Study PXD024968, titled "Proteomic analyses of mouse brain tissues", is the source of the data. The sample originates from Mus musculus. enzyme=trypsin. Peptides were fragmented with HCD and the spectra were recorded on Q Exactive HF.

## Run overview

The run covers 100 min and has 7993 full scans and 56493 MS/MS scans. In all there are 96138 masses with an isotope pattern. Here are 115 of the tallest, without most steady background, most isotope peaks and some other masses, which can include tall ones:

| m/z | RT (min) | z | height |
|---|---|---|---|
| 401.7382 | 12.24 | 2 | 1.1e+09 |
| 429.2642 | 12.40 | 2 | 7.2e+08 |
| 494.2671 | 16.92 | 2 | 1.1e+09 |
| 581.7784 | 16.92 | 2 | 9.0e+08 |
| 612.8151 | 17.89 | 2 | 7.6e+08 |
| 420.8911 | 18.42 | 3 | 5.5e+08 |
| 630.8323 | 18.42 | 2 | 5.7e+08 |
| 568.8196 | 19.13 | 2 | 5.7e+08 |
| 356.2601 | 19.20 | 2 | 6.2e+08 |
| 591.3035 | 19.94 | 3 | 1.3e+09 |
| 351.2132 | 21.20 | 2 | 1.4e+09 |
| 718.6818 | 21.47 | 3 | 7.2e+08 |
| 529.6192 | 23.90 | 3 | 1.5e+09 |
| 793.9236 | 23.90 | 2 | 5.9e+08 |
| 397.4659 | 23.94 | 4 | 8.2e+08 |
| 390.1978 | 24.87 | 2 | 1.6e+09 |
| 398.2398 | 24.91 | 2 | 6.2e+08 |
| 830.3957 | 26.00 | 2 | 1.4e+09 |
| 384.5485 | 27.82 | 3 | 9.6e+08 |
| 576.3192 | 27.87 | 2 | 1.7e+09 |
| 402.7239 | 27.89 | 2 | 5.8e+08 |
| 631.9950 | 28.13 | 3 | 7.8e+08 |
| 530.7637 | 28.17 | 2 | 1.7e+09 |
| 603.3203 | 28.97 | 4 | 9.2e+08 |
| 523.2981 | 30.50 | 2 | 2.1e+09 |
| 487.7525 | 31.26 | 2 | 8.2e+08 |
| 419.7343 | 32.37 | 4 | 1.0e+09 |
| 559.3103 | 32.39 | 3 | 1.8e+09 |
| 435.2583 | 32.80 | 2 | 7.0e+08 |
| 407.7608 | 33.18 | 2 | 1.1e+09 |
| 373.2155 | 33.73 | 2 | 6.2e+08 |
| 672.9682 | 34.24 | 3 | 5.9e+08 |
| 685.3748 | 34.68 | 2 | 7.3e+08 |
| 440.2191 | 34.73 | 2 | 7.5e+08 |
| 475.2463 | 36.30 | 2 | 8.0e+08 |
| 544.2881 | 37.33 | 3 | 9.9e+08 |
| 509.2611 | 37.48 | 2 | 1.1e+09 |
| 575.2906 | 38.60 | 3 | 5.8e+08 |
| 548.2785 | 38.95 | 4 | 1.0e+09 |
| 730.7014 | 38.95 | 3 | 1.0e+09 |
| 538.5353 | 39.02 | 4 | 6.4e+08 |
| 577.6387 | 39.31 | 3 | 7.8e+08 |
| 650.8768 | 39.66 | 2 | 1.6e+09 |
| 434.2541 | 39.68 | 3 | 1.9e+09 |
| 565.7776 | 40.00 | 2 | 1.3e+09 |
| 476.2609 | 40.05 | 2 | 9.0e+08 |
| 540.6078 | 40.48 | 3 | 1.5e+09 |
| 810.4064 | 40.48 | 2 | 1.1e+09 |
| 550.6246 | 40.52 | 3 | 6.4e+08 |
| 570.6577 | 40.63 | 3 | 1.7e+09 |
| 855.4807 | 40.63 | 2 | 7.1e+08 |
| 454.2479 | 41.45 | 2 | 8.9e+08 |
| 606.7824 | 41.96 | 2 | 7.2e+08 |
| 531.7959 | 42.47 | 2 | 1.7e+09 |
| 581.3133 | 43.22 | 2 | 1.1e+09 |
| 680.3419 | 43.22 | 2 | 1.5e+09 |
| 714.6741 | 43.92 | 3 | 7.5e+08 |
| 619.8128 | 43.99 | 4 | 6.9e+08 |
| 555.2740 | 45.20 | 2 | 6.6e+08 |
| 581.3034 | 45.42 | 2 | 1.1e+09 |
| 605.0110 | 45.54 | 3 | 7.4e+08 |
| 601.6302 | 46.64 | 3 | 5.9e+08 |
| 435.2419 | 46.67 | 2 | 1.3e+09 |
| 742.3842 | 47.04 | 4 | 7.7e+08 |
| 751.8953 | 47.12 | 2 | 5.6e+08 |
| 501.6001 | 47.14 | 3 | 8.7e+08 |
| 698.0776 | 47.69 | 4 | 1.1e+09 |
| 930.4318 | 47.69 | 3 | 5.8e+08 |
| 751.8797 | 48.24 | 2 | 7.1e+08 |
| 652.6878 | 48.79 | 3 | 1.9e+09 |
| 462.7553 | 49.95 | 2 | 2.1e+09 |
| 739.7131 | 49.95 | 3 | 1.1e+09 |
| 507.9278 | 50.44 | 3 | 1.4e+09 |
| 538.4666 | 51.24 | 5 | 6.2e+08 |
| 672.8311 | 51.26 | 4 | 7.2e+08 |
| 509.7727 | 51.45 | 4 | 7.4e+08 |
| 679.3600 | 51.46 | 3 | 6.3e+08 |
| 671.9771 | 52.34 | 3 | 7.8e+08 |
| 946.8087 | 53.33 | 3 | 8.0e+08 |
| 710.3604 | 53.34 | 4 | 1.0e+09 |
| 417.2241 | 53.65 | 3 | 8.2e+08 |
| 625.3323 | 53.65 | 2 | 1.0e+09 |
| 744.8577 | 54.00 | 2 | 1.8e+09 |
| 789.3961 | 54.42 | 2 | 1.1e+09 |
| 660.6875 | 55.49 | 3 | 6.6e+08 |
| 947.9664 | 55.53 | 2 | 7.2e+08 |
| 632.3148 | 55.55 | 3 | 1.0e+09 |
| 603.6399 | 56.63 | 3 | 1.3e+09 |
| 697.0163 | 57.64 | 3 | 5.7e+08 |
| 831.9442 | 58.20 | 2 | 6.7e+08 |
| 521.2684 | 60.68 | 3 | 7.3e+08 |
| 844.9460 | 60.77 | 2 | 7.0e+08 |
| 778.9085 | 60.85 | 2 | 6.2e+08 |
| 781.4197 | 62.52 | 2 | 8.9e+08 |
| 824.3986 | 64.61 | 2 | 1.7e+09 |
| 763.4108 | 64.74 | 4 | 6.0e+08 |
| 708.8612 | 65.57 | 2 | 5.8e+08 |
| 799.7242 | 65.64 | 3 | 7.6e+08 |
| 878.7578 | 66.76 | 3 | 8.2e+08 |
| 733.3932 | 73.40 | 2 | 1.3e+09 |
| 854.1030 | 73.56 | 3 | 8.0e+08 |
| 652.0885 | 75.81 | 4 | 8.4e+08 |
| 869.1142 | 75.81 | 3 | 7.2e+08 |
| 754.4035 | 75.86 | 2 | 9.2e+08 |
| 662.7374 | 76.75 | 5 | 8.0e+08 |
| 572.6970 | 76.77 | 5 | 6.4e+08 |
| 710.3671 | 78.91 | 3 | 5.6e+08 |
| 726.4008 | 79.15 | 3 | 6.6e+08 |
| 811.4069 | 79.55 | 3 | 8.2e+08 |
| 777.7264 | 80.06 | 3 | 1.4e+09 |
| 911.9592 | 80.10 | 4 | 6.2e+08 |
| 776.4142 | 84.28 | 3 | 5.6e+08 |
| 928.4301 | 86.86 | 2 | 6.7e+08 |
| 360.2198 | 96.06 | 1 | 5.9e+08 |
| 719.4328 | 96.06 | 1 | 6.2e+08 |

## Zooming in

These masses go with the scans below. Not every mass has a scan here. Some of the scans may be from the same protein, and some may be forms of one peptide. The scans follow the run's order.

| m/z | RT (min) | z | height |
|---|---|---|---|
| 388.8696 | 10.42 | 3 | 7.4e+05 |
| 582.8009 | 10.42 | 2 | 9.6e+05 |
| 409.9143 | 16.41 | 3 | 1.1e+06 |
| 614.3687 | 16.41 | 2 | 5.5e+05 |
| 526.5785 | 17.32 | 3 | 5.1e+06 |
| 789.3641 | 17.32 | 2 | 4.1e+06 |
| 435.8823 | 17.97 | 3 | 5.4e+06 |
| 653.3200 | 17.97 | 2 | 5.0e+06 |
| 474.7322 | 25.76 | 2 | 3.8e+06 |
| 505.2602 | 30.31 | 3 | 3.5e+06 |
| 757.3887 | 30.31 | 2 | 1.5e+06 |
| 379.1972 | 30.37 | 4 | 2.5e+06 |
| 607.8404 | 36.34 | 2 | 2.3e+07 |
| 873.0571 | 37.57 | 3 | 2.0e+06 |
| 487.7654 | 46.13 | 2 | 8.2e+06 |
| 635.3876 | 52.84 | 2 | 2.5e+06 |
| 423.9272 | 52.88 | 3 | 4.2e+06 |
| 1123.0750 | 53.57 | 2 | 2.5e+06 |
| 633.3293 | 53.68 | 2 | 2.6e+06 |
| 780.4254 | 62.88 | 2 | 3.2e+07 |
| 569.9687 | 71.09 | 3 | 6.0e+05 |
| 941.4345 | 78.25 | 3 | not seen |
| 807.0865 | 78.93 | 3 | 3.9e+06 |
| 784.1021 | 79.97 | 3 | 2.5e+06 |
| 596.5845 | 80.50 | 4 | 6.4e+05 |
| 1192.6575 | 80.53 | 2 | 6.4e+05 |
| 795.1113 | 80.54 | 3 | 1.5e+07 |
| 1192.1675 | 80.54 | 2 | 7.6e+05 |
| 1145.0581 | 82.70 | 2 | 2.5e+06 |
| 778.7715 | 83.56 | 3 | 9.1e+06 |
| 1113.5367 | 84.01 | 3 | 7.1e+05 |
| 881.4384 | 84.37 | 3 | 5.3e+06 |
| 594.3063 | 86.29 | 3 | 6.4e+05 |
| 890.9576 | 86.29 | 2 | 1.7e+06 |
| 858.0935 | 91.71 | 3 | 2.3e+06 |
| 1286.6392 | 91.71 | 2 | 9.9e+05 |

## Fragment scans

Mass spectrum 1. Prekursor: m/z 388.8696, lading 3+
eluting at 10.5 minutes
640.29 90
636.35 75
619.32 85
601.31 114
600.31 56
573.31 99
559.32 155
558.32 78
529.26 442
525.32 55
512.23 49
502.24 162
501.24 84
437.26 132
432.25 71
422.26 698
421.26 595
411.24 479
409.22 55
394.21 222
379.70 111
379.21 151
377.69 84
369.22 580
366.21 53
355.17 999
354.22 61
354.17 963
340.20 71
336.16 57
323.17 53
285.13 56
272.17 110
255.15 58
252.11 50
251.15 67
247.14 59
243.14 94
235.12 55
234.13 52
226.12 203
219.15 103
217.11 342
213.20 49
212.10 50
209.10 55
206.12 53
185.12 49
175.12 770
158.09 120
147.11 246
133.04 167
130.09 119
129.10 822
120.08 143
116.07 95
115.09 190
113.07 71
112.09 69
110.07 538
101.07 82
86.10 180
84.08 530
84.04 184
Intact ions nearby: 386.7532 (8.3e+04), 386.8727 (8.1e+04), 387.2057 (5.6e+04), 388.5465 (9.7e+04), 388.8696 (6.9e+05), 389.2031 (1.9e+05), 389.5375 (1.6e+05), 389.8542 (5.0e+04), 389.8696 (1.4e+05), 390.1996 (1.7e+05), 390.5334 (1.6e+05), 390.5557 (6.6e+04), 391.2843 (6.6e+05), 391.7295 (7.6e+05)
Fragment matches: 175.12 (y1 +R); 272.17 (y2 +P); 369.22 (y3 +P); 185.12 (y3++); 529.26 (y4 +C[Carbamidomethyl]); 377.69 (y6++ +PQ); 243.14 (b2 +KN); 340.20 (b3 +P); 411.24 (b4 +A); 206.12 (b4++); 636.35 (b6 +PQ); 158.09 (y1-NH3); 255.15 (y2-NH3); 512.23 (y4-NH3); 640.29 (y5-NH3); 226.12 (b2-NH3); 113.07 (b2-H2O++); 323.17 (b3-NH3); 394.21 (b4-NH3); 619.32 (b6-NH3); 84.04 (imm(Q-NH3)); 84.08 (imm(K-NH3)); 101.07 (imm(Q)); 112.09 (imm(R-NH3)); 133.04 (imm(C(cam)))
Top candidate: KNPAPQC[Carbamidomethyl]PPR - 99%
From: Ryanodine receptor 1 (Ryr1, E9PZQ0)

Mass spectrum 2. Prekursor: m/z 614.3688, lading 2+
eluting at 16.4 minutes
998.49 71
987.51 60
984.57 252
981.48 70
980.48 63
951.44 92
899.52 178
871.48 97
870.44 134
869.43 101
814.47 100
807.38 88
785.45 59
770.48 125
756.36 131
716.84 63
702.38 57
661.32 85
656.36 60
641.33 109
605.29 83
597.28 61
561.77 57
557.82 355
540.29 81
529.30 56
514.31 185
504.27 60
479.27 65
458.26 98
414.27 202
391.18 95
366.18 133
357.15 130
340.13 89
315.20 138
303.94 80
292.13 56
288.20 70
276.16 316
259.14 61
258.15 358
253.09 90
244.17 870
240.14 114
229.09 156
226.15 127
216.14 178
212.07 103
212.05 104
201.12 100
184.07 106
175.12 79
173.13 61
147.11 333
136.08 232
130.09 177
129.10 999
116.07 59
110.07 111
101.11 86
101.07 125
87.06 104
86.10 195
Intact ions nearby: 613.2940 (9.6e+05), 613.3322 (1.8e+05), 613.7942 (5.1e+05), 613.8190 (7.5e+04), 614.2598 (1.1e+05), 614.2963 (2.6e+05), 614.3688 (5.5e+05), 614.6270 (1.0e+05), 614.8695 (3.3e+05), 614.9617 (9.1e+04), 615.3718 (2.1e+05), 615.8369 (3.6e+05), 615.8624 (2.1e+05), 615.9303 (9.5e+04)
Fragment matches: 147.11 (y1 +K); 244.17 (y2 +P); 315.20 (y3 +A); 414.27 (y4 +V); 529.30 (y5 +D); 770.48 (y7 +KL); 899.52 (y8 +E); 514.31 (y9++ +K); 557.82 (y10++ +S); 201.12 (b2 +IS); 458.26 (b4 +KE); 814.47 (b7 +KLD); 984.57 (b9 +VA); 129.10 (y1-H2O); 130.09 (y1-NH3); 226.15 (y2-H2O); 173.13 (a2); 86.10 (imm(L/I)); 101.11 (imm(K))
Top candidate: ISKEKLDVAPK - 99%
From: Ryanodine receptor 1 (Ryr1, E9PZQ0)
Probably co-isolated: NNQIDHIDEK, 2+, precursor 613.29. Ions: 229.09 (b2); 276.16 (y2); 357.15 (b3); 391.18 (y3); 504.27 (y4); 641.33 (y5); 756.36 (y6)

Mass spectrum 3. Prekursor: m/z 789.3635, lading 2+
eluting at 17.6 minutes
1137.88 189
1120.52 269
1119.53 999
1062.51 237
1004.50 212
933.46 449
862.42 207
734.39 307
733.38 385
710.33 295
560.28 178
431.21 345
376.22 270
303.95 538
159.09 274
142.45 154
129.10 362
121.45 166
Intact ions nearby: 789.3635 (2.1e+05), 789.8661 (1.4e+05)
Fragment matches: 376.22 (y4); 733.38 (y8); 862.42 (y9 +E); 933.46 (y10 +A); 1062.51 (y11 +E); 1119.53 (y12 +G); 710.33 (y15++ +GGW); 129.10 (y1-H2O); 159.09 (imm(W))
Top candidate: SAGGWGEAEGGKDGTAK - 90%
From: Ryanodine receptor 1 (Ryr1, E9PZQ0)

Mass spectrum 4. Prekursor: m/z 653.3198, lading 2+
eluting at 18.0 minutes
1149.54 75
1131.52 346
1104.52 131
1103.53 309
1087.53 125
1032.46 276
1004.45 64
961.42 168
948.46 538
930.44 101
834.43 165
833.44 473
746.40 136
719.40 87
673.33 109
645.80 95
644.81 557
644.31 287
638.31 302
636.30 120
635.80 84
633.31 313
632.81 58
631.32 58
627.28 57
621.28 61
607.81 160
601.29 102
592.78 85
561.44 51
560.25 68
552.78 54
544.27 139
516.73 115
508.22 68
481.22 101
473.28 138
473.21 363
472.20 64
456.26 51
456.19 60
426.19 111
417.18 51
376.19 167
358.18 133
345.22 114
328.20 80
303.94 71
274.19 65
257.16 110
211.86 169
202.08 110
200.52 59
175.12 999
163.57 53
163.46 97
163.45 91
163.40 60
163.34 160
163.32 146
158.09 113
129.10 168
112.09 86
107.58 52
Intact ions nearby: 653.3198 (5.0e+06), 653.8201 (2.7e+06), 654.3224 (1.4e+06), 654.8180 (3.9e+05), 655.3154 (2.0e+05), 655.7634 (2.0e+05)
Fragment matches: 175.12 (y1 +R); 274.19 (y2 +V); 345.22 (y3 +A); 473.28 (y4 +Q); 633.31 (y5 +C[Carbamidomethyl]); 746.40 (y6 +L); 833.44 (y7 +S); 948.46 (y8 +D); 552.78 (y9++ +R); 202.08 (b2 +SN); 358.18 (b3 +R); 473.21 (b4 +D); 560.25 (b5 +S); 673.33 (b6 +L); 417.18 (b7++ +C[Carbamidomethyl]); 961.42 (b8 +Q); 481.22 (b8++); 1032.46 (b9 +A); 516.73 (b9++); 1131.52 (b10 +V); 158.09 (y1-NH3); 257.16 (y2-NH3); 328.20 (y3-NH3); 456.26 (y4-NH3); 930.44 (y8-H2O); 1087.53 (y9-NH3); 544.27 (y9-NH3++); 601.29 (y10-NH3++); 456.19 (b4-NH3); 472.20 (b8-H2O++); 508.22 (b9-NH3++); 1004.45 (a9); 1103.53 (a10); 644.31 (p-H2O++); 644.81 (p-NH3++); 112.09 (imm(R-NH3))
Top candidate: SNRDSLC[Carbamidomethyl]QAVR - 99%
From: Ryanodine receptor 1 (Ryr1, E9PZQ0)

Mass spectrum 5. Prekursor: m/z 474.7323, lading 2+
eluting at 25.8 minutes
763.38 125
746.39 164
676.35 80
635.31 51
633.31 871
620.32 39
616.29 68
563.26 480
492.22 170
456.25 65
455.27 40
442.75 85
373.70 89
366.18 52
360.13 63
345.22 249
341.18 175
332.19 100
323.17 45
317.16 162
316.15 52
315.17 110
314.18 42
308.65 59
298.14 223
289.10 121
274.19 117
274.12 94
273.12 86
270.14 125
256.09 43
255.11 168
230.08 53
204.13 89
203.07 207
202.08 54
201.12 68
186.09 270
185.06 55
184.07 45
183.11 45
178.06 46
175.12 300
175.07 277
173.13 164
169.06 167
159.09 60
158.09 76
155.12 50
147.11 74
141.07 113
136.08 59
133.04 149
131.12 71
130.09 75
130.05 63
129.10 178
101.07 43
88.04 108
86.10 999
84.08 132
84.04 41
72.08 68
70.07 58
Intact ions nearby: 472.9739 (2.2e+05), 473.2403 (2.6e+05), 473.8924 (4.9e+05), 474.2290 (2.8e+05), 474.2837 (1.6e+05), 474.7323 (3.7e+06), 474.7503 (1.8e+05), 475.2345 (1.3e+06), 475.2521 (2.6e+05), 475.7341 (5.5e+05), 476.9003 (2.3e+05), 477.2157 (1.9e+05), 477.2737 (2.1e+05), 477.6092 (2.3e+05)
Against scan 4, this peptide measures about 357.17 Da lighter. The peaks in common include scan 4's y1, y2, y3, y5 and y6. Shifted by that mass: that scan's b5 to 203.07 (b2 here), b6 to 316.15 (b3 here).
Fragment matches: 175.12 (y1 +R); 274.19 (y2 +V); 345.22 (y3 +A); 633.31 (y5 +C[Carbamidomethyl]Q); 317.16 (y5++); 746.39 (y6 +L); 373.70 (y6++); 203.07 (b2 +DS); 316.15 (b3 +L); 158.09 (y1-NH3); 455.27 (y4-H2O); 456.25 (y4-NH3); 616.29 (y5-NH3); 308.65 (y5-NH3++); 185.06 (b2-H2O); 298.14 (b3-H2O); 88.04 (a1); 175.07 (a2); 173.13 (int(SL-CO)); 183.11 (int(SL-H2O)); 201.12 (int(SL)); 274.12 (int(LC[Carbamidomethyl])); 289.10 (int(C[Carbamidomethyl]Q)); 360.13 (int(C[Carbamidomethyl]QA)); 72.08 (imm(V)); 84.04 (imm(Q-NH3)); 86.10 (imm(L/I)); 101.07 (imm(Q)); 133.04 (imm(C(cam)))
Top candidate: DSLC[Carbamidomethyl]QAVR - 95%
From: Ryanodine receptor 1 (Ryr1, E9PZQ0)

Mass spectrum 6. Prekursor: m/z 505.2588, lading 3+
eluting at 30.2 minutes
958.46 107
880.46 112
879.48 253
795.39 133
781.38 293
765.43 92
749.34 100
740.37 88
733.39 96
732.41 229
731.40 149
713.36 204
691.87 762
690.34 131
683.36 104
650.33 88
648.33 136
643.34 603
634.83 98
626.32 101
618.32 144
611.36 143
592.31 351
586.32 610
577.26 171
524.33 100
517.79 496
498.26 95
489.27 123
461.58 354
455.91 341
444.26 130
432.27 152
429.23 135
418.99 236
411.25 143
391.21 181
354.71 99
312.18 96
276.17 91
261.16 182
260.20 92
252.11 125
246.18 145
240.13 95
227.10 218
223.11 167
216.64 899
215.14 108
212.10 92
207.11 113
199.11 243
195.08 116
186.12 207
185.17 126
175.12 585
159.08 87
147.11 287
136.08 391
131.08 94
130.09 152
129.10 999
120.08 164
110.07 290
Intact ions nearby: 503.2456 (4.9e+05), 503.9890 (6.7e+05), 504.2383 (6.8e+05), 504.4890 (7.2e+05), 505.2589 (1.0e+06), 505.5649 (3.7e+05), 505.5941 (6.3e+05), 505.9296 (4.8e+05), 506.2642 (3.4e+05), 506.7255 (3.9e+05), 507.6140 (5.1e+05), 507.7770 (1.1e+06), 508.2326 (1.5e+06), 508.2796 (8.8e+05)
Fragment matches: 175.12 (y1 +R); 432.27 (y3 +TR); 216.64 (y3++); 444.26 (y7++); 517.79 (y8++ +F); 586.32 (y9++ +H); 391.21 (y9+++); 643.34 (y10++ +N); 429.23 (y10+++); 691.87 (y11++ +P); 461.58 (y11+++); 634.83 (y10-NH3++); 683.36 (y11-NH3++); 110.07 (imm(H)); 120.08 (imm(F))
Top candidate: MPNHFLQVDTRR - 99%
From: Ryanodine receptor 1 (Ryr1, E9PZQ0)

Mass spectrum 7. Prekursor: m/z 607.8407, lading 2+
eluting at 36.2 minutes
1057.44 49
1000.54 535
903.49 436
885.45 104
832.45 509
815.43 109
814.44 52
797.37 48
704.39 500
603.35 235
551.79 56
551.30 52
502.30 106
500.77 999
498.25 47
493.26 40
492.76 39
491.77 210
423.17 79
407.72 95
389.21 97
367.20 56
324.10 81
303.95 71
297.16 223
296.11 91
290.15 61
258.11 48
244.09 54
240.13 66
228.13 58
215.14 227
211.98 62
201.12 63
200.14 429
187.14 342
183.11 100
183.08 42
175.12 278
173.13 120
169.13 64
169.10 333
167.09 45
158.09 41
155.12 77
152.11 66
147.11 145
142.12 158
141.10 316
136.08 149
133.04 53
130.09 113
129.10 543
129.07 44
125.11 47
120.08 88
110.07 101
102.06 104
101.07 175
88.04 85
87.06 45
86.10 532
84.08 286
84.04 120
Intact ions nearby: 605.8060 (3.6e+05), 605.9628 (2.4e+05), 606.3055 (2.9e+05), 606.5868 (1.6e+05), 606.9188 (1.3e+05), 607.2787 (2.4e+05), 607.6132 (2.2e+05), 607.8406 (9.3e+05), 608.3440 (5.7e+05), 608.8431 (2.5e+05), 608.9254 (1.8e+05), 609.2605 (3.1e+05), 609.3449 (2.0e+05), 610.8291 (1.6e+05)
Fragment matches: 175.12 (y1 +R); 290.15 (y2 +D); 389.21 (y3 +V); 502.30 (y4 +L); 603.35 (y5 +T); 704.39 (y6 +T); 832.45 (y7 +Q); 903.49 (y8 +A); 1000.54 (y9 +P); 500.77 (y9++); 551.30 (y10++ +T); 215.14 (b2 +LT); 158.09 (y1-NH3); 814.44 (y7-H2O); 407.72 (y7-H2O++); 491.77 (y9-H2O++); 187.14 (a2); 141.10 (int(PA-CO)); 169.10 (int(PA)); 297.16 (int(PAQ)); 84.04 (imm(Q-NH3)); 86.10 (imm(L/I)); 88.04 (imm(D)); 101.07 (imm(Q))
Top candidate: LTPAQTTLVDR - 99%
From: Ryanodine receptor 1 (Ryr1, E9PZQ0)

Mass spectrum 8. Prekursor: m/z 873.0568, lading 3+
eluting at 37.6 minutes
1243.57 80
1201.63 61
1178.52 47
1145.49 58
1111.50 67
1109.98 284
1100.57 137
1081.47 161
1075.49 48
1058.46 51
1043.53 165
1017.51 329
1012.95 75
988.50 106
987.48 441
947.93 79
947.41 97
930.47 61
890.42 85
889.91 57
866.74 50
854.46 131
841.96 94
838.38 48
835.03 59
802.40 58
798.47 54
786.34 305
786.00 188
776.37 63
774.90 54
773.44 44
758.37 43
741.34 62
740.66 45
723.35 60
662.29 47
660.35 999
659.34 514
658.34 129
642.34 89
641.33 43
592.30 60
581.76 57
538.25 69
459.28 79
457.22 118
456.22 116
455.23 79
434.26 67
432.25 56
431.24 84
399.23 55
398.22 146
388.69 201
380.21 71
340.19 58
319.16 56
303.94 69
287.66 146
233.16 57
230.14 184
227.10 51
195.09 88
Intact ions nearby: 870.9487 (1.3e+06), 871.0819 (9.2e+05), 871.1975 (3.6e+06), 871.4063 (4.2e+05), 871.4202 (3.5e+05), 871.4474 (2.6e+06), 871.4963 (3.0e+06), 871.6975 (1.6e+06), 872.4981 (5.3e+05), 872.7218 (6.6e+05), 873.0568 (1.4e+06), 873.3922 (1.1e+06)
Fragment matches: 459.28 (y3 +QRR); 230.14 (y3++); 287.66 (y4++ +D); 776.37 (y6 +SD); 388.69 (y6++); 1075.49 (y9 +PSD); 538.25 (y9++); 581.76 (y10++ +S); 889.91 (y15++); 947.41 (y16++ +D); 1012.95 (y17++ +M); 1081.47 (y18++ +H); 1109.98 (y19++ +G); 1178.52 (y20++ +H); 786.00 (y20+++); 835.03 (y21+++ +F); 398.22 (b3 +LFH); 592.30 (b5 +GH); 723.35 (b6 +M); 838.38 (b7 +D); 758.37 (y6-H2O); 1058.46 (y9-NH3); 1145.49 (y10-NH3); 380.21 (b3-H2O); 662.29 (b11-H2O++); 233.16 (a2); 866.74 (p-H2O+++); 399.23 (int(TISP)); 786.34 (y20+++ iso1)
Top candidate: LFHGHMDEC[Carbamidomethyl]LTISPSDSDDQRR with an M+1 precursor - 99%
From: Ryanodine receptor 1 (Ryr1, E9PZQ0)

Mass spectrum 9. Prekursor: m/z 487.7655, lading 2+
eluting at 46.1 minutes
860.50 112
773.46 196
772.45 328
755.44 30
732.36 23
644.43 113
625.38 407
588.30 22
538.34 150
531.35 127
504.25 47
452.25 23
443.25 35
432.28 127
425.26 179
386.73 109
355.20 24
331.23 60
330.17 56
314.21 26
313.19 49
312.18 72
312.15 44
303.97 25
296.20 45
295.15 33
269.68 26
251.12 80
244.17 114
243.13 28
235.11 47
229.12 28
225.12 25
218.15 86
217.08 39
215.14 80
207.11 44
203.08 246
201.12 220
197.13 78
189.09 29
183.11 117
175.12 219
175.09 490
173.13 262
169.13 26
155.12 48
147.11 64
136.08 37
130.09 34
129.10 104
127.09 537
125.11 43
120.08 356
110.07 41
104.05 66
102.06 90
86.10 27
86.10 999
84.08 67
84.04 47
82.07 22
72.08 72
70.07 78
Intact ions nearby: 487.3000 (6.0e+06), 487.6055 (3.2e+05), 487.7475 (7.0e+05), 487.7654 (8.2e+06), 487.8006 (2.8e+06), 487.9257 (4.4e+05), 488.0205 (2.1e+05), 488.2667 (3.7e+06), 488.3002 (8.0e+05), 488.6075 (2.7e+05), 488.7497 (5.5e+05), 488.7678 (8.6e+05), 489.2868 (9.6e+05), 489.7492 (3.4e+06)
Fragment matches: 175.12 (y1 +R); 312.18 (y2 +H); 425.26 (y3 +L); 538.34 (y4 +L); 269.68 (y4++); 625.38 (y5 +S); 313.19 (y5++); 772.45 (y6 +F); 386.73 (y6++); 452.25 (y7++ +M); 203.08 (b2 +AM); 295.15 (y2-NH3); 175.09 (a2); 207.11 (int(FS-CO)); 235.11 (int(FS)); 296.20 (int(SLL-H2O)); 314.21 (int(SLL)); 86.10 (imm(L/I)); 104.05 (imm(M)); 110.07 (imm(H)); 120.08 (imm(F))
Top candidate: AMFSLLHR - 99%
From: Ryanodine receptor 1 (Ryr1, E9PZQ0)
Probably co-isolated: LSEIVTLAK, 2+, precursor 487.30. Ions: 147.11 (y1); 201.12 (b2); 218.15 (y2); 330.17 (b3); 331.23 (y3); 432.28 (y4); 443.25 (b4); 531.35 (y5); 644.43 (y6); 860.50 (y8)

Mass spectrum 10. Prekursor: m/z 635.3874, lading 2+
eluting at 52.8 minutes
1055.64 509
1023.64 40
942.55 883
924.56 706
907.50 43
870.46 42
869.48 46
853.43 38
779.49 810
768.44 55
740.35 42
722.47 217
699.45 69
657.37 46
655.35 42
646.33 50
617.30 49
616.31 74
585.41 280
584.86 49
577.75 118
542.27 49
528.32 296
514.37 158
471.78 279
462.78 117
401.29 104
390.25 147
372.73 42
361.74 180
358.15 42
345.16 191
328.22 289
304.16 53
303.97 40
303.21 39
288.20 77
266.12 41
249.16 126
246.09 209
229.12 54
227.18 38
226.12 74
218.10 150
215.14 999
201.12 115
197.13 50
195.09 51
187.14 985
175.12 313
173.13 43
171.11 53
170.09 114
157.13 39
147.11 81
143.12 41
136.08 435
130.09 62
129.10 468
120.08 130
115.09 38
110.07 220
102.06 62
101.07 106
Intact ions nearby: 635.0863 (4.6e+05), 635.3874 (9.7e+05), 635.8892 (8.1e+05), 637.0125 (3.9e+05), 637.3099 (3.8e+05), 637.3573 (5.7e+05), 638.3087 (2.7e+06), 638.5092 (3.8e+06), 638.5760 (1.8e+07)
Fragment matches: 175.12 (y1 +R); 288.20 (y2 +L); 401.29 (y3 +L); 514.37 (y4 +I); 585.41 (y5 +A); 722.47 (y6 +H); 361.74 (y6++); 779.49 (y7 +G); 390.25 (y7++); 942.55 (y8 +Y); 471.78 (y8++); 1055.64 (y9 +L); 528.32 (y9++); 584.86 (y10++ +L); 215.14 (b2 +TL); 328.22 (b3 +L); 197.13 (b2-H2O); 187.14 (a2); 195.09 (int(GH)); 227.18 (int(LL)); 266.12 (int(GHA)); 358.15 (int(YGH)); 110.07 (imm(H)); 136.08 (imm(Y))
Top candidate: TLLYGHAILLR - 99%
From: Ryanodine receptor 1 (Ryr1, E9PZQ0) (or a close relative)
Probably co-isolated: NMVPQQALVIR, 2+, precursor 634.86. Ions: 246.09 (b2); 345.16 (b3); 699.45 (y6); 924.56 (y8); 1023.64 (y9)

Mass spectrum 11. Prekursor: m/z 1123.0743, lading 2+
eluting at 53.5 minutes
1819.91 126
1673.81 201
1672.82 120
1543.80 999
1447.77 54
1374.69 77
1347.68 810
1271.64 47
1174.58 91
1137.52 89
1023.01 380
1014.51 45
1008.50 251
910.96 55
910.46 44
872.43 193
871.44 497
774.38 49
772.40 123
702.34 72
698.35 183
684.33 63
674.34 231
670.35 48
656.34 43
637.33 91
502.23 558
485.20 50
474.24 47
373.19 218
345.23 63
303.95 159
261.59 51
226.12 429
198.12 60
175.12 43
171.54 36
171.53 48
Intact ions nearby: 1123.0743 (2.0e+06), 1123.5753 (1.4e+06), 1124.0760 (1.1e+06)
Fragment matches: 175.12 (y1 +R); 345.23 (y3 +VA); 637.33 (y5 +YE); 774.38 (y6 +H); 871.44 (y7 +P); 1008.50 (y8 +H); 1137.52 (y9 +E); 1347.68 (y11 +PL); 674.34 (y11++); 1543.80 (y13 +PV); 772.40 (y13++); 1672.82 (y14 +E); 1819.91 (y15 +F); 910.46 (y15++); 1023.01 (y17++ +PQ); 702.34 (b6); 1374.69 (b12); 1014.51 (y17-NH3++); 684.33 (b6-H2O); 198.12 (int(PQ-CO)); 226.12 (int(PQ)); 373.19 (int(PQF)); 502.23 (int(PQFE)); 698.35 (int(PQFEPV)); 910.96 (y15++ iso1); 1673.81 (y14 iso1)
Top candidate: SLPQFEPVPLEHPHYEVAR - 99%
From: Ryanodine receptor 1 (Ryr1, E9PZQ0)

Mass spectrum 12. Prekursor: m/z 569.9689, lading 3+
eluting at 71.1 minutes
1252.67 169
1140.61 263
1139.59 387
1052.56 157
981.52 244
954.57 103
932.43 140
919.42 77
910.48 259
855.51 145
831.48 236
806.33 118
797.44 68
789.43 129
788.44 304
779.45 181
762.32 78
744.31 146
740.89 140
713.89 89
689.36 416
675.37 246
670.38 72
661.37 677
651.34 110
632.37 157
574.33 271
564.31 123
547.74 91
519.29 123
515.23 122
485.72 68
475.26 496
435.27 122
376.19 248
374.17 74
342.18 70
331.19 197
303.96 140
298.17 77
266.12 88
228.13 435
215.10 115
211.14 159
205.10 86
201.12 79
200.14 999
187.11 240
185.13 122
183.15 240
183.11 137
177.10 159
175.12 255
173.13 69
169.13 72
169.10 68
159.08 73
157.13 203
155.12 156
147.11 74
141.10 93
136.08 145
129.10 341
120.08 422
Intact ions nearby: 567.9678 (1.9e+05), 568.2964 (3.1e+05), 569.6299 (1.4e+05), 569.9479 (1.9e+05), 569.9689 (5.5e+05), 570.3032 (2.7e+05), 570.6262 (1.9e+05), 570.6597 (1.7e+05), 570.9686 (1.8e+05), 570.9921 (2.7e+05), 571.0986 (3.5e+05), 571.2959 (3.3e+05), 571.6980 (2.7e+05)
Fragment matches: 147.11 (y1 +K); 519.29 (y4 +SER); 632.37 (y5 +L); 779.45 (y6 +F); 910.48 (y7 +M); 981.52 (y8 +A); 1052.56 (y9 +A); 1139.59 (y10 +S); 1252.67 (y11 +L); 675.37 (y12++ +P); 740.89 (y13++ +M); 228.13 (b2 +NI); 129.10 (y1-H2O); 200.14 (a2); 298.17 (int(PLS)); 342.18 (int(IMP)); 120.08 (imm(F))
Top candidate: NIMPLSAAMFLSERK - 99%
From: Ryanodine receptor 1 (Ryr1, E9PZQ0)
Probably co-isolated: HQYTMTLGLPEFIR, 3+, precursor 569.30. Ions: 175.12 (y1); 266.12 (b2); 435.27 (y3); 564.31 (y4); 661.37 (y5); 762.32 (b6); 831.48 (y7); 932.43 (b8)

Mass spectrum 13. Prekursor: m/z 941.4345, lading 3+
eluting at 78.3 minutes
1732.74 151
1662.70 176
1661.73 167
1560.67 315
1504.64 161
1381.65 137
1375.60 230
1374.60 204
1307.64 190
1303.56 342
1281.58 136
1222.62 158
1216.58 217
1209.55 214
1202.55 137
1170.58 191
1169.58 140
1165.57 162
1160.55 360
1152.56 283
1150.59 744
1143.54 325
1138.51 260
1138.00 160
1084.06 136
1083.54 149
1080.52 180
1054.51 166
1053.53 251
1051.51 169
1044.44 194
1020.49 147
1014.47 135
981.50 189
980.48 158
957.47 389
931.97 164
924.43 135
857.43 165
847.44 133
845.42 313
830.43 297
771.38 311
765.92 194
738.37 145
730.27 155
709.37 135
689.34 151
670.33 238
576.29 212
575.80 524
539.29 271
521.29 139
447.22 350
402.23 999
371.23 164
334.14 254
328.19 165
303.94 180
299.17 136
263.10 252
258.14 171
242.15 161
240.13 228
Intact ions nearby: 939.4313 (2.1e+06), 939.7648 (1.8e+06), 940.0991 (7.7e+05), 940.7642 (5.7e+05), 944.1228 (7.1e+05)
Fragment matches: 402.23 (y4); 539.29 (y5 +H); 670.33 (y6 +M); 771.38 (y7 +T); 957.47 (y8 +W); 1143.54 (y9 +W); 1303.56 (y10 +C[Carbamidomethyl]); 1374.60 (y11 +A); 1560.67 (y13 +GE); 1661.73 (y14 +T); 1732.74 (y15 +A); 1138.00 (y20++); 447.22 (b4); 521.29 (y5-H2O); 1044.44 (y18-NH3++); 299.17 (int(GLQ)); 334.14 (int(AFD)); 1375.60 (y11 iso1)
Top candidate: LAFDVGLQEDATGEAC[Carbamidomethyl]WWTMHPASK with an M+2 precursor - 99%
From: Ryanodine receptor 1 (Ryr1, E9PZQ0)

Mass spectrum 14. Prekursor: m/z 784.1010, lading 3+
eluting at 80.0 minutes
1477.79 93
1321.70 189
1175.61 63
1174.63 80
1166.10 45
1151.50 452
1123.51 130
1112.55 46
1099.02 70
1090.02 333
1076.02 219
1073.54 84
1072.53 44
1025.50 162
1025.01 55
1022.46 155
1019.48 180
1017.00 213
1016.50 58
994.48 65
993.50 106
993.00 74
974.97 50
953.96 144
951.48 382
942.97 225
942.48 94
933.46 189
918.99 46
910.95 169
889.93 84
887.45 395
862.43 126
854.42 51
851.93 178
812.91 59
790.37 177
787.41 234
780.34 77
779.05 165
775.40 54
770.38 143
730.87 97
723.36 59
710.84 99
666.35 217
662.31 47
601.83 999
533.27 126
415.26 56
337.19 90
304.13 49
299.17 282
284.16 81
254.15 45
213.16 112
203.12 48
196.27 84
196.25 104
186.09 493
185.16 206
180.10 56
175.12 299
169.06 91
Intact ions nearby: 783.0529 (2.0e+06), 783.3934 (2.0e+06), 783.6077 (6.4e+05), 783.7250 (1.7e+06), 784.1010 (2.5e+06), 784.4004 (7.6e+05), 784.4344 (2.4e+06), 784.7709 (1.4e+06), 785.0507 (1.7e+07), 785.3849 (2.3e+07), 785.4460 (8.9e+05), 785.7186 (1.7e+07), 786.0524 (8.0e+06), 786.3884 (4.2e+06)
Fragment matches: 1174.63 (y10); 1321.70 (y11 +F); 1477.79 (y13 +GV); 812.91 (y14++ +M[Oxidation]); 918.99 (y16++ +LV); 213.16 (b2 +LV); 185.16 (a2)
Top candidate: LVSTLLVM[Oxidation]GVFSDEDVKQILK - 90%
From: Ryanodine receptor 1 (Ryr1, E9PZQ0)
Probably co-isolated: ANLM[Oxidation]QAEIEELRASLEQTER, 3+, precursor 783.05. Ions: 175.12 (y1); 186.09 (b2); 299.17 (b3); 533.27 (y4); 662.31 (y5); 933.46 (y8)

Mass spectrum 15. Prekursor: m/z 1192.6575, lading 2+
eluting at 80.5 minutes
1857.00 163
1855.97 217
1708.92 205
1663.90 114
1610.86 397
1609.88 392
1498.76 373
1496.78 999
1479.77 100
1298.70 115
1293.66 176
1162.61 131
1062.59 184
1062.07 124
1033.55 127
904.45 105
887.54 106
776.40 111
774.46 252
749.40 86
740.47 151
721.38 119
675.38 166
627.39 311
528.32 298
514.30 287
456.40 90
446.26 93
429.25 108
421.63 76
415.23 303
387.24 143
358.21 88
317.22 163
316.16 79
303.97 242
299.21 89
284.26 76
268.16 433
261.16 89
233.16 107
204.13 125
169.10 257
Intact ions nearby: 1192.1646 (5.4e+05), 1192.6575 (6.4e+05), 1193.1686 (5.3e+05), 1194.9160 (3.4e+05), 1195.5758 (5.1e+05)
Fragment matches: 204.13 (y2 +GK); 317.22 (y3 +L); 446.26 (y4 +E); 721.38 (y6 +QF); 1162.61 (y10); 749.40 (y13++ +PTH); 1610.86 (y14 +L); 1857.00 (y16 +FV); 1062.59 (y19++ +PAV); 261.16 (b2 +LF); 358.21 (b3 +P); 429.25 (b4 +A); 528.32 (b5 +V); 675.38 (b6 +F); 774.46 (b7 +V); 887.54 (b8 +L); 1663.90 (b15); 299.21 (y3-H2O); 1479.77 (y13-H2O); 233.16 (a2); 268.16 (int(PAV)); 316.16 (int(FPA)); 415.23 (int(FPAV)); 514.30 (int(PAVFV)); 627.39 (int(PAVFVL))
Top candidate: LFPAVFVLPTHQN[Deamidated]VVQFELGK - 50%; LFPAVFVLPTHQ[Deamidated]NVVQFELGK - 25%; LFPAVFVLPTHQNVVQFELGK with an M+1 precursor - 15%
From: Ryanodine receptor 1 (Ryr1, E9PZQ0)

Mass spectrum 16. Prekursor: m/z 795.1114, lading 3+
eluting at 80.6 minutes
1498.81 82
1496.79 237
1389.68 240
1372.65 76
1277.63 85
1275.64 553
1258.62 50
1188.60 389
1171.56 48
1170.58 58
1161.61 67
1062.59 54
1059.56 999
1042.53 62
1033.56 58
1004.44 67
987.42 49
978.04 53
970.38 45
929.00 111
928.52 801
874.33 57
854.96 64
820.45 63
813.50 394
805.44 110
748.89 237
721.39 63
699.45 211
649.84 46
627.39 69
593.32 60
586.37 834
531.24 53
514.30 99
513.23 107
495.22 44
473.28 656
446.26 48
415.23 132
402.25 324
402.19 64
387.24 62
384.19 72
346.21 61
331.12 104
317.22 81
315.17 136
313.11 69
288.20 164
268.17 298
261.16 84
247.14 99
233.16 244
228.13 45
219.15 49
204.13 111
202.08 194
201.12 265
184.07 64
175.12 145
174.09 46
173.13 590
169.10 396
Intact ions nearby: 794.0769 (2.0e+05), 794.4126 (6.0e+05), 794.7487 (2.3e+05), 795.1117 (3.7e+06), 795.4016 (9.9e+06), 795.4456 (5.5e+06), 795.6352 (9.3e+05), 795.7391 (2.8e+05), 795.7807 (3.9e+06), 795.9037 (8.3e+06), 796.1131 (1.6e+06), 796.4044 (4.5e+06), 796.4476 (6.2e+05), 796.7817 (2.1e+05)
Fragment matches: 204.13 (y2 +GK); 317.22 (y3 +L); 446.26 (y4 +E); 593.32 (y5 +F); 721.39 (y6 +Q); 820.45 (y7 +V); 1033.56 (y9 +NV); 1161.61 (y10 +Q); 649.84 (y11++ +H); 1496.79 (y13 +PT); 748.89 (y13++); 805.44 (y14++ +L); 854.96 (y15++ +V); 928.52 (y16++ +F); 978.04 (y17++ +V); 261.16 (b2 +LF); 233.16 (a2); 268.17 (int(PAV)); 346.21 (int(VFV)); 415.23 (int(FPAV)); 514.30 (int(PAVFV)); 627.39 (int(PAVFVL))
Top candidate: LFPAVFVLPTHQNVVQFELGK - 99%
From: Ryanodine receptor 1 (Ryr1, E9PZQ0)
Probably co-isolated: SLNSEMDNILANLR, 2+, precursor 795.40. Ions: 175.12 (y1); 201.12 (b2); 288.20 (y2); 315.17 (b3); 402.19 (b4); 402.25 (y3); 473.28 (y4); 531.24 (b5); 586.37 (y5); 699.45 (y6); 813.50 (y7); 1059.56 (y9); 1188.60 (y10); 1275.64 (y11); 1389.68 (y12)

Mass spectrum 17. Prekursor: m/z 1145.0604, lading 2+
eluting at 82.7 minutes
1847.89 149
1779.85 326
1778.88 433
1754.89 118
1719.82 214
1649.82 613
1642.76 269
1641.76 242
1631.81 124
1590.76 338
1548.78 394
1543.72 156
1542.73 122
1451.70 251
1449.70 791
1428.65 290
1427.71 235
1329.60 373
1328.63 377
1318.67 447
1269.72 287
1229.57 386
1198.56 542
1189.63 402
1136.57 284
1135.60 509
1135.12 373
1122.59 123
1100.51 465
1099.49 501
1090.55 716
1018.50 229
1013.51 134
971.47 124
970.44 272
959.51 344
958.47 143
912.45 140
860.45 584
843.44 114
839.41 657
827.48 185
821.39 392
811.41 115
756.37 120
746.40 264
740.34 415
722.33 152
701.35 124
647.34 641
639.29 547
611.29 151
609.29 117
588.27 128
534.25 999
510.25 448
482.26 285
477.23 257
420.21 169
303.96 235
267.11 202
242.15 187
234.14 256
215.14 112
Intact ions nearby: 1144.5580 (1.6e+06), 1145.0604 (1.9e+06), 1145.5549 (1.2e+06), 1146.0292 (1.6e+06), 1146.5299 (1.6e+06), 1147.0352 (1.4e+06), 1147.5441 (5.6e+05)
Fragment matches: 234.14 (y2 +SK); 420.21 (y4 +GE); 477.23 (y5 +G); 534.25 (y6 +G); 647.34 (y7 +L); 746.40 (y8 +V); 860.45 (y9 +N); 959.51 (y10 +V); 1090.55 (y11 +M); 1189.63 (y12 +V); 1318.67 (y13 +E); 1449.70 (y14 +M); 1548.78 (y15 +V); 1649.82 (y16 +T); 1778.88 (y17 +E); 958.47 (y18++ +H); 242.15 (b3 +ALG); 510.25 (b5 +MH); 639.29 (b6 +E); 740.34 (b7 +T); 839.41 (b8 +V); 970.44 (b9 +M); 1099.49 (b10 +E); 1198.56 (b11 +V); 1329.60 (b12 +M); 1428.65 (b13 +V); 1542.73 (b14 +N); 1641.76 (b15 +V); 821.39 (b15++); 1631.81 (y16-H2O); 722.33 (b7-H2O); 482.26 (a5); 611.29 (a6); 811.41 (a8); 267.11 (int(HE)); 1642.76 (b15 iso1)
Top candidate: ALGMHETVMEVMVNVLGGGESK with an M+1 precursor - 99%
From: Ryanodine receptor 1 (Ryr1, E9PZQ0) (or a close relative)

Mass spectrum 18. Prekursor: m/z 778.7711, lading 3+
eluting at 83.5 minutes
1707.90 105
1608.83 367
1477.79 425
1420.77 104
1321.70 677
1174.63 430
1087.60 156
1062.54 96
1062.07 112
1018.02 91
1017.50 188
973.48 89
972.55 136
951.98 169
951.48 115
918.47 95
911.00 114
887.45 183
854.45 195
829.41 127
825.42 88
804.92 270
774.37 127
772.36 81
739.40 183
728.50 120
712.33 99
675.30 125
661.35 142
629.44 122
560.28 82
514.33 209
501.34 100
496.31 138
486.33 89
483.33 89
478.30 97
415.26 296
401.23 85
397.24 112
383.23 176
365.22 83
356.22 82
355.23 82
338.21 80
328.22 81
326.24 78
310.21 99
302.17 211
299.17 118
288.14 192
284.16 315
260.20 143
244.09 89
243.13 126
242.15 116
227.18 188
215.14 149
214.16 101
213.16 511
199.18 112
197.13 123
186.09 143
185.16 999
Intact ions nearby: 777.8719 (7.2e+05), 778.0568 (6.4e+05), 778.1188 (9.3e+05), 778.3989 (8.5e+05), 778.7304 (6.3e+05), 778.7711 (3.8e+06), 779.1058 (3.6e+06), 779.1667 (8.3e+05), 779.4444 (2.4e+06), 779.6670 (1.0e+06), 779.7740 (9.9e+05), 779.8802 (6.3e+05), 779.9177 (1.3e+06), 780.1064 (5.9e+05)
Against scan 14, this peptide measures about 15.99 Da lighter. Recurring here: that scan's b2, y10, y11 and y13. Moved by the same mass, divided by the ion's charge: scan 14's y14++ to 804.92, y16++ to 911.00.
Fragment matches: 260.20 (y2 +LK); 501.34 (y4 +QI); 629.44 (y5 +K); 728.50 (y6 +V); 1087.60 (y9 +DED); 1174.63 (y10 +S); 1321.70 (y11 +F); 661.35 (y11++); 1420.77 (y12 +V); 1477.79 (y13 +G); 739.40 (y13++); 1608.83 (y14 +M); 804.92 (y14++); 1707.90 (y15 +V); 854.45 (y15++); 911.00 (y16++ +L); 213.16 (b2 +LV); 514.33 (b5 +STL); 483.33 (y4-H2O); 383.23 (b4-H2O); 496.31 (b5-H2O); 185.16 (a2); 486.33 (a5); 197.13 (int(TL-H2O)); 199.18 (int(LL-CO)); 214.16 (int(QI-CO)); 215.14 (int(TL)); 227.18 (int(LL)); 242.15 (int(QI)); 284.16 (int(STL-H2O)); 288.14 (int(VMG)); 302.17 (int(STL)); 310.21 (int(TLL-H2O)); 326.24 (int(LLV)); 328.22 (int(TLL)); 355.23 (int(QIL)); 415.26 (int(STLL))
Top candidate: LVSTLLVMGVFSDEDVKQILK - 99%
From: Ryanodine receptor 1 (Ryr1, E9PZQ0)

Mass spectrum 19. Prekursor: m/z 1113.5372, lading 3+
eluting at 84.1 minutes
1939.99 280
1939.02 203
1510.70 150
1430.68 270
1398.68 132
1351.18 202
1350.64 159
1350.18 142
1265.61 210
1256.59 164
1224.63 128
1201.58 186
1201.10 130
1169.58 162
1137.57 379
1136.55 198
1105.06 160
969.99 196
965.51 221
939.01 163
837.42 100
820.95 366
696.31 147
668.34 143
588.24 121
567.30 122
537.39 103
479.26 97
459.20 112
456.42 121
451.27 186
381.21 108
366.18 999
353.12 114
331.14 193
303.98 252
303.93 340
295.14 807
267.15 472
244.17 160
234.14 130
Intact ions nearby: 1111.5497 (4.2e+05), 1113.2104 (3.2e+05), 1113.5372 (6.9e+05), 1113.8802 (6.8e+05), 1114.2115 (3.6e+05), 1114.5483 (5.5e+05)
Fragment matches: 234.14 (y2 +SK); 381.21 (y3 +F); 567.30 (y4 +W); 668.34 (y5 +T); 965.51 (y8 +PVT); 1939.02 (y16); 969.99 (y16++); 1136.55 (y19++ +GFE); 1201.10 (y20++ +E); 1265.61 (y21++ +Q[Deamidated]); 1350.64 (y23++ +GL); 1430.68 (y24++ +C[Carbamidomethyl]); 295.14 (b2 +FF); 366.18 (b3 +A); 479.26 (b4 +I); 696.31 (b6 +C[Carbamidomethyl]G); 1256.59 (y21-H2O++); 1398.68 (y24-CH4SO++); 267.15 (a2); 451.27 (a4); 331.14 (int(IC[Carbamidomethyl]G))
Top candidate: FFAIC[Carbamidomethyl]GLQ[Deamidated]EGFEPFAINM[Oxidation]QRPVTTWFSK - 60%; FFAIC[Carbamidomethyl]GLQEGFEPFAIN[Deamidated]M[Oxidation]QRPVTTWFSK - 20%; FFAIC[Carbamidomethyl]GLQEGFEPFAINM[Oxidation]Q[Deamidated]RPVTTWFSK - 10%
The fragments leave the site open.
From: Ryanodine receptor 1 (Ryr1, E9PZQ0)

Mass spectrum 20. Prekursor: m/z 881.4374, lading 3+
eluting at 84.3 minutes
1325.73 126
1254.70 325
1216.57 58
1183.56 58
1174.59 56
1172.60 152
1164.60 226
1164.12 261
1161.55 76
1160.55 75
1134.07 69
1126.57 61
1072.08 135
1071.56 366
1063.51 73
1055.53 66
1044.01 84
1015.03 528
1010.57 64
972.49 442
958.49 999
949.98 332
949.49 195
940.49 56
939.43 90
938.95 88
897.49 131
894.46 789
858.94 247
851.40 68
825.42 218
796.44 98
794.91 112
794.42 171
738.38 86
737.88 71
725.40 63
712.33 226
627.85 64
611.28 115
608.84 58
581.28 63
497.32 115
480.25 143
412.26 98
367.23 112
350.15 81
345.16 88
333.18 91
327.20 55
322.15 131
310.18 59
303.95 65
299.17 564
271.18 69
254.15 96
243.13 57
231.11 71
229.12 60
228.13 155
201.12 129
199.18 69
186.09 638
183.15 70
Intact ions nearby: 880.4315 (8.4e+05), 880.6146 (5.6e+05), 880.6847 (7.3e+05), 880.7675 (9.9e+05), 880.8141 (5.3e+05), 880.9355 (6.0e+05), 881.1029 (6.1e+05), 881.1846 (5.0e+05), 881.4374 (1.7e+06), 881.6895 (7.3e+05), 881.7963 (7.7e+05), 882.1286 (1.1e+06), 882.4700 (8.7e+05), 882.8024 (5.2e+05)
Fragment matches: 299.17 (y5++); 725.40 (y6 +Q); 796.44 (y7 +A); 897.49 (y8 +T); 1010.57 (y9 +L); 1254.70 (y11 +PF); 627.85 (y11++); 1325.73 (y12 +A); 350.15 (b2 +WY); 271.18 (y2-NH3); 949.49 (y17-NH3++); 322.15 (a2)
Top candidate: WYFEVM[Oxidation]VDEVAPFLTAQATHLR with an M+3 precursor - 90%
From: Ryanodine receptor 1 (Ryr1, E9PZQ0)

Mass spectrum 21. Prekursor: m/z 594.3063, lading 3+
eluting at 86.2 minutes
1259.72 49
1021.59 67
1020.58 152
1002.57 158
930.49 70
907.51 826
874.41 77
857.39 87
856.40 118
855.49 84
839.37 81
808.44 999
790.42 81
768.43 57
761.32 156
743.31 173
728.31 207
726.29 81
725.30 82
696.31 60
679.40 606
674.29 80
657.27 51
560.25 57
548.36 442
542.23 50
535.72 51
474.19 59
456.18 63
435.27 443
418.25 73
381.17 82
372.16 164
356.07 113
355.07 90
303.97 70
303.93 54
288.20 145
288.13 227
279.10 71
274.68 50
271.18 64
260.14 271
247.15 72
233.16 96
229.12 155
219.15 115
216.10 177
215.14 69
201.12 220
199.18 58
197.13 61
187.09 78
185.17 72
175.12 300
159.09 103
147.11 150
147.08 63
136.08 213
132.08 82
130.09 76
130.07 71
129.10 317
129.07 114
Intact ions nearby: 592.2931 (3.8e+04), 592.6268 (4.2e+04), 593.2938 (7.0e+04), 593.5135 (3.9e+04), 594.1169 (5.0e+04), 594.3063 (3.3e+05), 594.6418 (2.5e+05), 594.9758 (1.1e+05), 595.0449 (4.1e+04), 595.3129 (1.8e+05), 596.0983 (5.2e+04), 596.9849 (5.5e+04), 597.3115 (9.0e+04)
Fragment matches: 175.12 (y1 +R); 288.20 (y2 +L); 435.27 (y3 +F); 548.36 (y4 +L); 274.68 (y4++); 679.40 (y5 +M); 808.44 (y6 +E); 907.51 (y7 +V); 288.13 (b2 +TW); 560.25 (b5 +GSQ); 674.29 (b6 +N); 761.32 (b7 +S); 874.41 (b8 +L); 271.18 (y2-NH3); 418.25 (y3-NH3); 790.42 (y6-H2O); 542.23 (b5-H2O); 743.31 (b7-H2O); 856.40 (b8-H2O); 260.14 (a2); 201.12 (int(SL)); 216.10 (int(SQ)); 229.12 (int(VE)); 159.09 (imm(W))
Top candidate: TWGSQNSLVEMLFLR - 99%
From: Ryanodine receptor 1 (Ryr1, E9PZQ0)

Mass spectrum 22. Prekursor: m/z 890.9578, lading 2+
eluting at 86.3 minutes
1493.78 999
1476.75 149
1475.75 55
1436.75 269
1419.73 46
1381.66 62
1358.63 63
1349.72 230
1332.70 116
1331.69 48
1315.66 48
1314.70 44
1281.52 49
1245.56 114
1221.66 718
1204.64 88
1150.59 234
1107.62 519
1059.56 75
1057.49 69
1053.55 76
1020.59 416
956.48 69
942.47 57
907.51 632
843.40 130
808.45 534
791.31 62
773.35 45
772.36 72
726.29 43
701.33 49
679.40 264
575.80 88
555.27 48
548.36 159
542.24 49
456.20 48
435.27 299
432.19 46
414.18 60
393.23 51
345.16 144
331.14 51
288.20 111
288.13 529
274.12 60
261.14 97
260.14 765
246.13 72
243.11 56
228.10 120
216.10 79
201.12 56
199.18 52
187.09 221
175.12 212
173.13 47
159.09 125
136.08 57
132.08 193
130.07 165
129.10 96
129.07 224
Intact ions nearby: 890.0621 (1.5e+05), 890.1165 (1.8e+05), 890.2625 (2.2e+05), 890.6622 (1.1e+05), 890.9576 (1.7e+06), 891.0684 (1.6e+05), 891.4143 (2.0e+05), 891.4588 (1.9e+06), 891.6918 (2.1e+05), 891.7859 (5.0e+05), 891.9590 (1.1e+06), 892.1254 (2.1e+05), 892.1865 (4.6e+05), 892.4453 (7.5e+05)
Same neutral mass as scan 21, in a different charge state and at about the same time. The peaks in common include scan 21's b2, y1, y2, y3, y4, y5, y6 and y7.
Fragment matches: 175.12 (y1 +R); 288.20 (y2 +L); 435.27 (y3 +F); 548.36 (y4 +L); 679.40 (y5 +M); 808.45 (y6 +E); 907.51 (y7 +V); 1020.59 (y8 +L); 1107.62 (y9 +S); 1221.66 (y10 +N); 1349.72 (y11 +Q); 1436.75 (y12 +S); 1493.78 (y13 +G); 288.13 (b2 +TW); 345.16 (b3 +G); 432.19 (b4 +S); 1204.64 (y10-NH3); 1332.70 (y11-NH3); 1419.73 (y12-NH3); 1476.75 (y13-NH3); 414.18 (b4-H2O); 542.24 (b5-H2O); 260.14 (a2); 173.13 (int(SL-CO)); 201.12 (int(SL)); 216.10 (int(SQ)); 243.11 (int(QN)); 331.14 (int(WGS)); 159.09 (imm(W))
Top candidate: TWGSQNSLVEMLFLR - 99%
From: Ryanodine receptor 1 (Ryr1, E9PZQ0)
Probably co-isolated: TAIQAAGYPDKVVIGMDVAASEFYR, 3+, precursor 891.45. Ions: 701.33 (y5); 772.36 (y6); 843.40 (y7); 942.47 (y8); 1057.49 (y9); 1245.56 (y11); 1314.70 (b13); 1358.63 (y12)

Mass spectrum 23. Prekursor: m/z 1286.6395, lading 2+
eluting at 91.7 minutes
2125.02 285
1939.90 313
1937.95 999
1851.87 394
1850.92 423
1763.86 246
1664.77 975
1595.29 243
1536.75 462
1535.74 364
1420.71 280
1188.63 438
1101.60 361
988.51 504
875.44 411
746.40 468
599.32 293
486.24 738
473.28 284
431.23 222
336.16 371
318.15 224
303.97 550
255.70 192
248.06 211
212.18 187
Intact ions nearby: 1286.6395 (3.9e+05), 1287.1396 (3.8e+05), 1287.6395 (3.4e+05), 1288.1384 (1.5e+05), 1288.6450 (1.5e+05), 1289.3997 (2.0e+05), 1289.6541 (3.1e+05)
Fragment matches: 473.28 (y4); 746.40 (y6 +C[Carbamidomethyl]L); 875.44 (y7 +E); 988.51 (y8 +L); 1101.60 (y9 +L); 1188.63 (y10 +S); 1420.71 (y12 +TM); 1535.74 (y13 +D); 1664.77 (y14 +E); 1763.86 (y15 +V); 1850.92 (y16 +S); 1937.95 (y17 +S); 336.16 (b3 +AYT); 318.15 (b3-H2O); 431.23 (b4-H2O); 1536.75 (y13 iso1)
Top candidate: AYTISVSSVEDTMSLLEC[Carbamidomethyl]LGQIR - 99%
From: Ryanodine receptor 1 (Ryr1, E9PZQ0)

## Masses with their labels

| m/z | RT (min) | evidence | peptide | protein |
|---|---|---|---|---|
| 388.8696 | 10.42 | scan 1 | KNPAPQC[Carbamidomethyl]PPR | Ryr1 |
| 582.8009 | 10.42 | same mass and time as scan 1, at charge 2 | KNPAPQC[Carbamidomethyl]PPR | Ryr1 |
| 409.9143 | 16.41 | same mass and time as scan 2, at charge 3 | ISKEKLDVAPK | Ryr1 |
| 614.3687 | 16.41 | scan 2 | ISKEKLDVAPK | Ryr1 |
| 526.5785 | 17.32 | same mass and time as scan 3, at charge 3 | SAGGWGEAEGGKDGTAK | Ryr1 |
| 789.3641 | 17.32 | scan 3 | SAGGWGEAEGGKDGTAK | Ryr1 |
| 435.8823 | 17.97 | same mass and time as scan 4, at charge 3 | SNRDSLC[Carbamidomethyl]QAVR | Ryr1 |
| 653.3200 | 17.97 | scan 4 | SNRDSLC[Carbamidomethyl]QAVR | Ryr1 |
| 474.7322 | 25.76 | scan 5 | DSLC[Carbamidomethyl]QAVR | Ryr1 |
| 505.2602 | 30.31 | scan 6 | MPNHFLQVDTRR | Ryr1 |
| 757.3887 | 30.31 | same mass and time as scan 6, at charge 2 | MPNHFLQVDTRR | Ryr1 |
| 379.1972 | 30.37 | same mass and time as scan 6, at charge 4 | MPNHFLQVDTRR | Ryr1 |
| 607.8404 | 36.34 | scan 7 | LTPAQTTLVDR | Ryr1 |
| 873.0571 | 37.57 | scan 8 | LFHGHMDEC[Carbamidomethyl]LTISPSDSDDQRR with an M+1 precursor | Ryr1 |
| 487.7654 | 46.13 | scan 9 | AMFSLLHR | Ryr1 |
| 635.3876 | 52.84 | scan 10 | TLLYGHAILLR | Ryr1 (or a close relative) |
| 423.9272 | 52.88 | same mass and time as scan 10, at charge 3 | TLLYGHAILLR | Ryr1 (or a close relative) |
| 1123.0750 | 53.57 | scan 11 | SLPQFEPVPLEHPHYEVAR | Ryr1 |
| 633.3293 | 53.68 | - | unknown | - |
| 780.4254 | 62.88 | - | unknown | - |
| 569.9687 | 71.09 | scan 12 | NIMPLSAAMFLSERK | Ryr1 |
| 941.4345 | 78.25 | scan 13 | LAFDVGLQEDATGEAC[Carbamidomethyl]WWTMHPASK with an M+2 precursor | Ryr1 |
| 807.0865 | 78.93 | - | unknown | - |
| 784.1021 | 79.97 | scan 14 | LVSTLLVM[Oxidation]GVFSDEDVKQILK | Ryr1 |
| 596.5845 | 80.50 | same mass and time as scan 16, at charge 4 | LFPAVFVLPTHQNVVQFELGK | Ryr1 |
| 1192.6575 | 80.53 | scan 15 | LFPAVFVLPTHQN[Deamidated]VVQFELGK (modification uncertain) | Ryr1 |
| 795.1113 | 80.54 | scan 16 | LFPAVFVLPTHQNVVQFELGK | Ryr1 |
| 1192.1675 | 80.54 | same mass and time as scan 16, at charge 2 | LFPAVFVLPTHQNVVQFELGK | Ryr1 |
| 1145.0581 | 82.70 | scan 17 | ALGMHETVMEVMVNVLGGGESK with an M+1 precursor | Ryr1 (or a close relative) |
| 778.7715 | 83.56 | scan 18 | LVSTLLVMGVFSDEDVKQILK | Ryr1 |
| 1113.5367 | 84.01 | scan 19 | FFAIC[Carbamidomethyl]GLQ[Deamidated]EGFEPFAINM[Oxidation]QRPVTTWFSK (site uncertain) | Ryr1 |
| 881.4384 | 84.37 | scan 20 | WYFEVM[Oxidation]VDEVAPFLTAQATHLR with an M+3 precursor | Ryr1 |
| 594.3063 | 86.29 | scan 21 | TWGSQNSLVEMLFLR | Ryr1 |
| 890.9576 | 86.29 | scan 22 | TWGSQNSLVEMLFLR | Ryr1 |
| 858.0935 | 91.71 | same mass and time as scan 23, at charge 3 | AYTISVSSVEDTMSLLEC[Carbamidomethyl]LGQIR | Ryr1 |
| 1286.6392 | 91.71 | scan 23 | AYTISVSSVEDTMSLLEC[Carbamidomethyl]LGQIR | Ryr1 |

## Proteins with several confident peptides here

- Scans 1, 2, 3, 4, 5, 6, 7, 8, 9, 10, 11, 12, 13, 14, 15, 16, 17, 18, 19, 20, 21, 22 and 23: 20 peptides of Ryanodine receptor 1 (Ryr1, E9PZQ0). These scans cover residues 101-111, 132-156, 223-244, 319-329, 663-684, 978-988, 1035-1045, 1214-1260, 1277-1291, 1339-1355, 1549-1569, 1572-1595, 1609-1620, 1846-1866, 2120-2127, 2142-2164 and 2201-2222 of its 5035 residues. 2 of the peptides could also come from a close relative.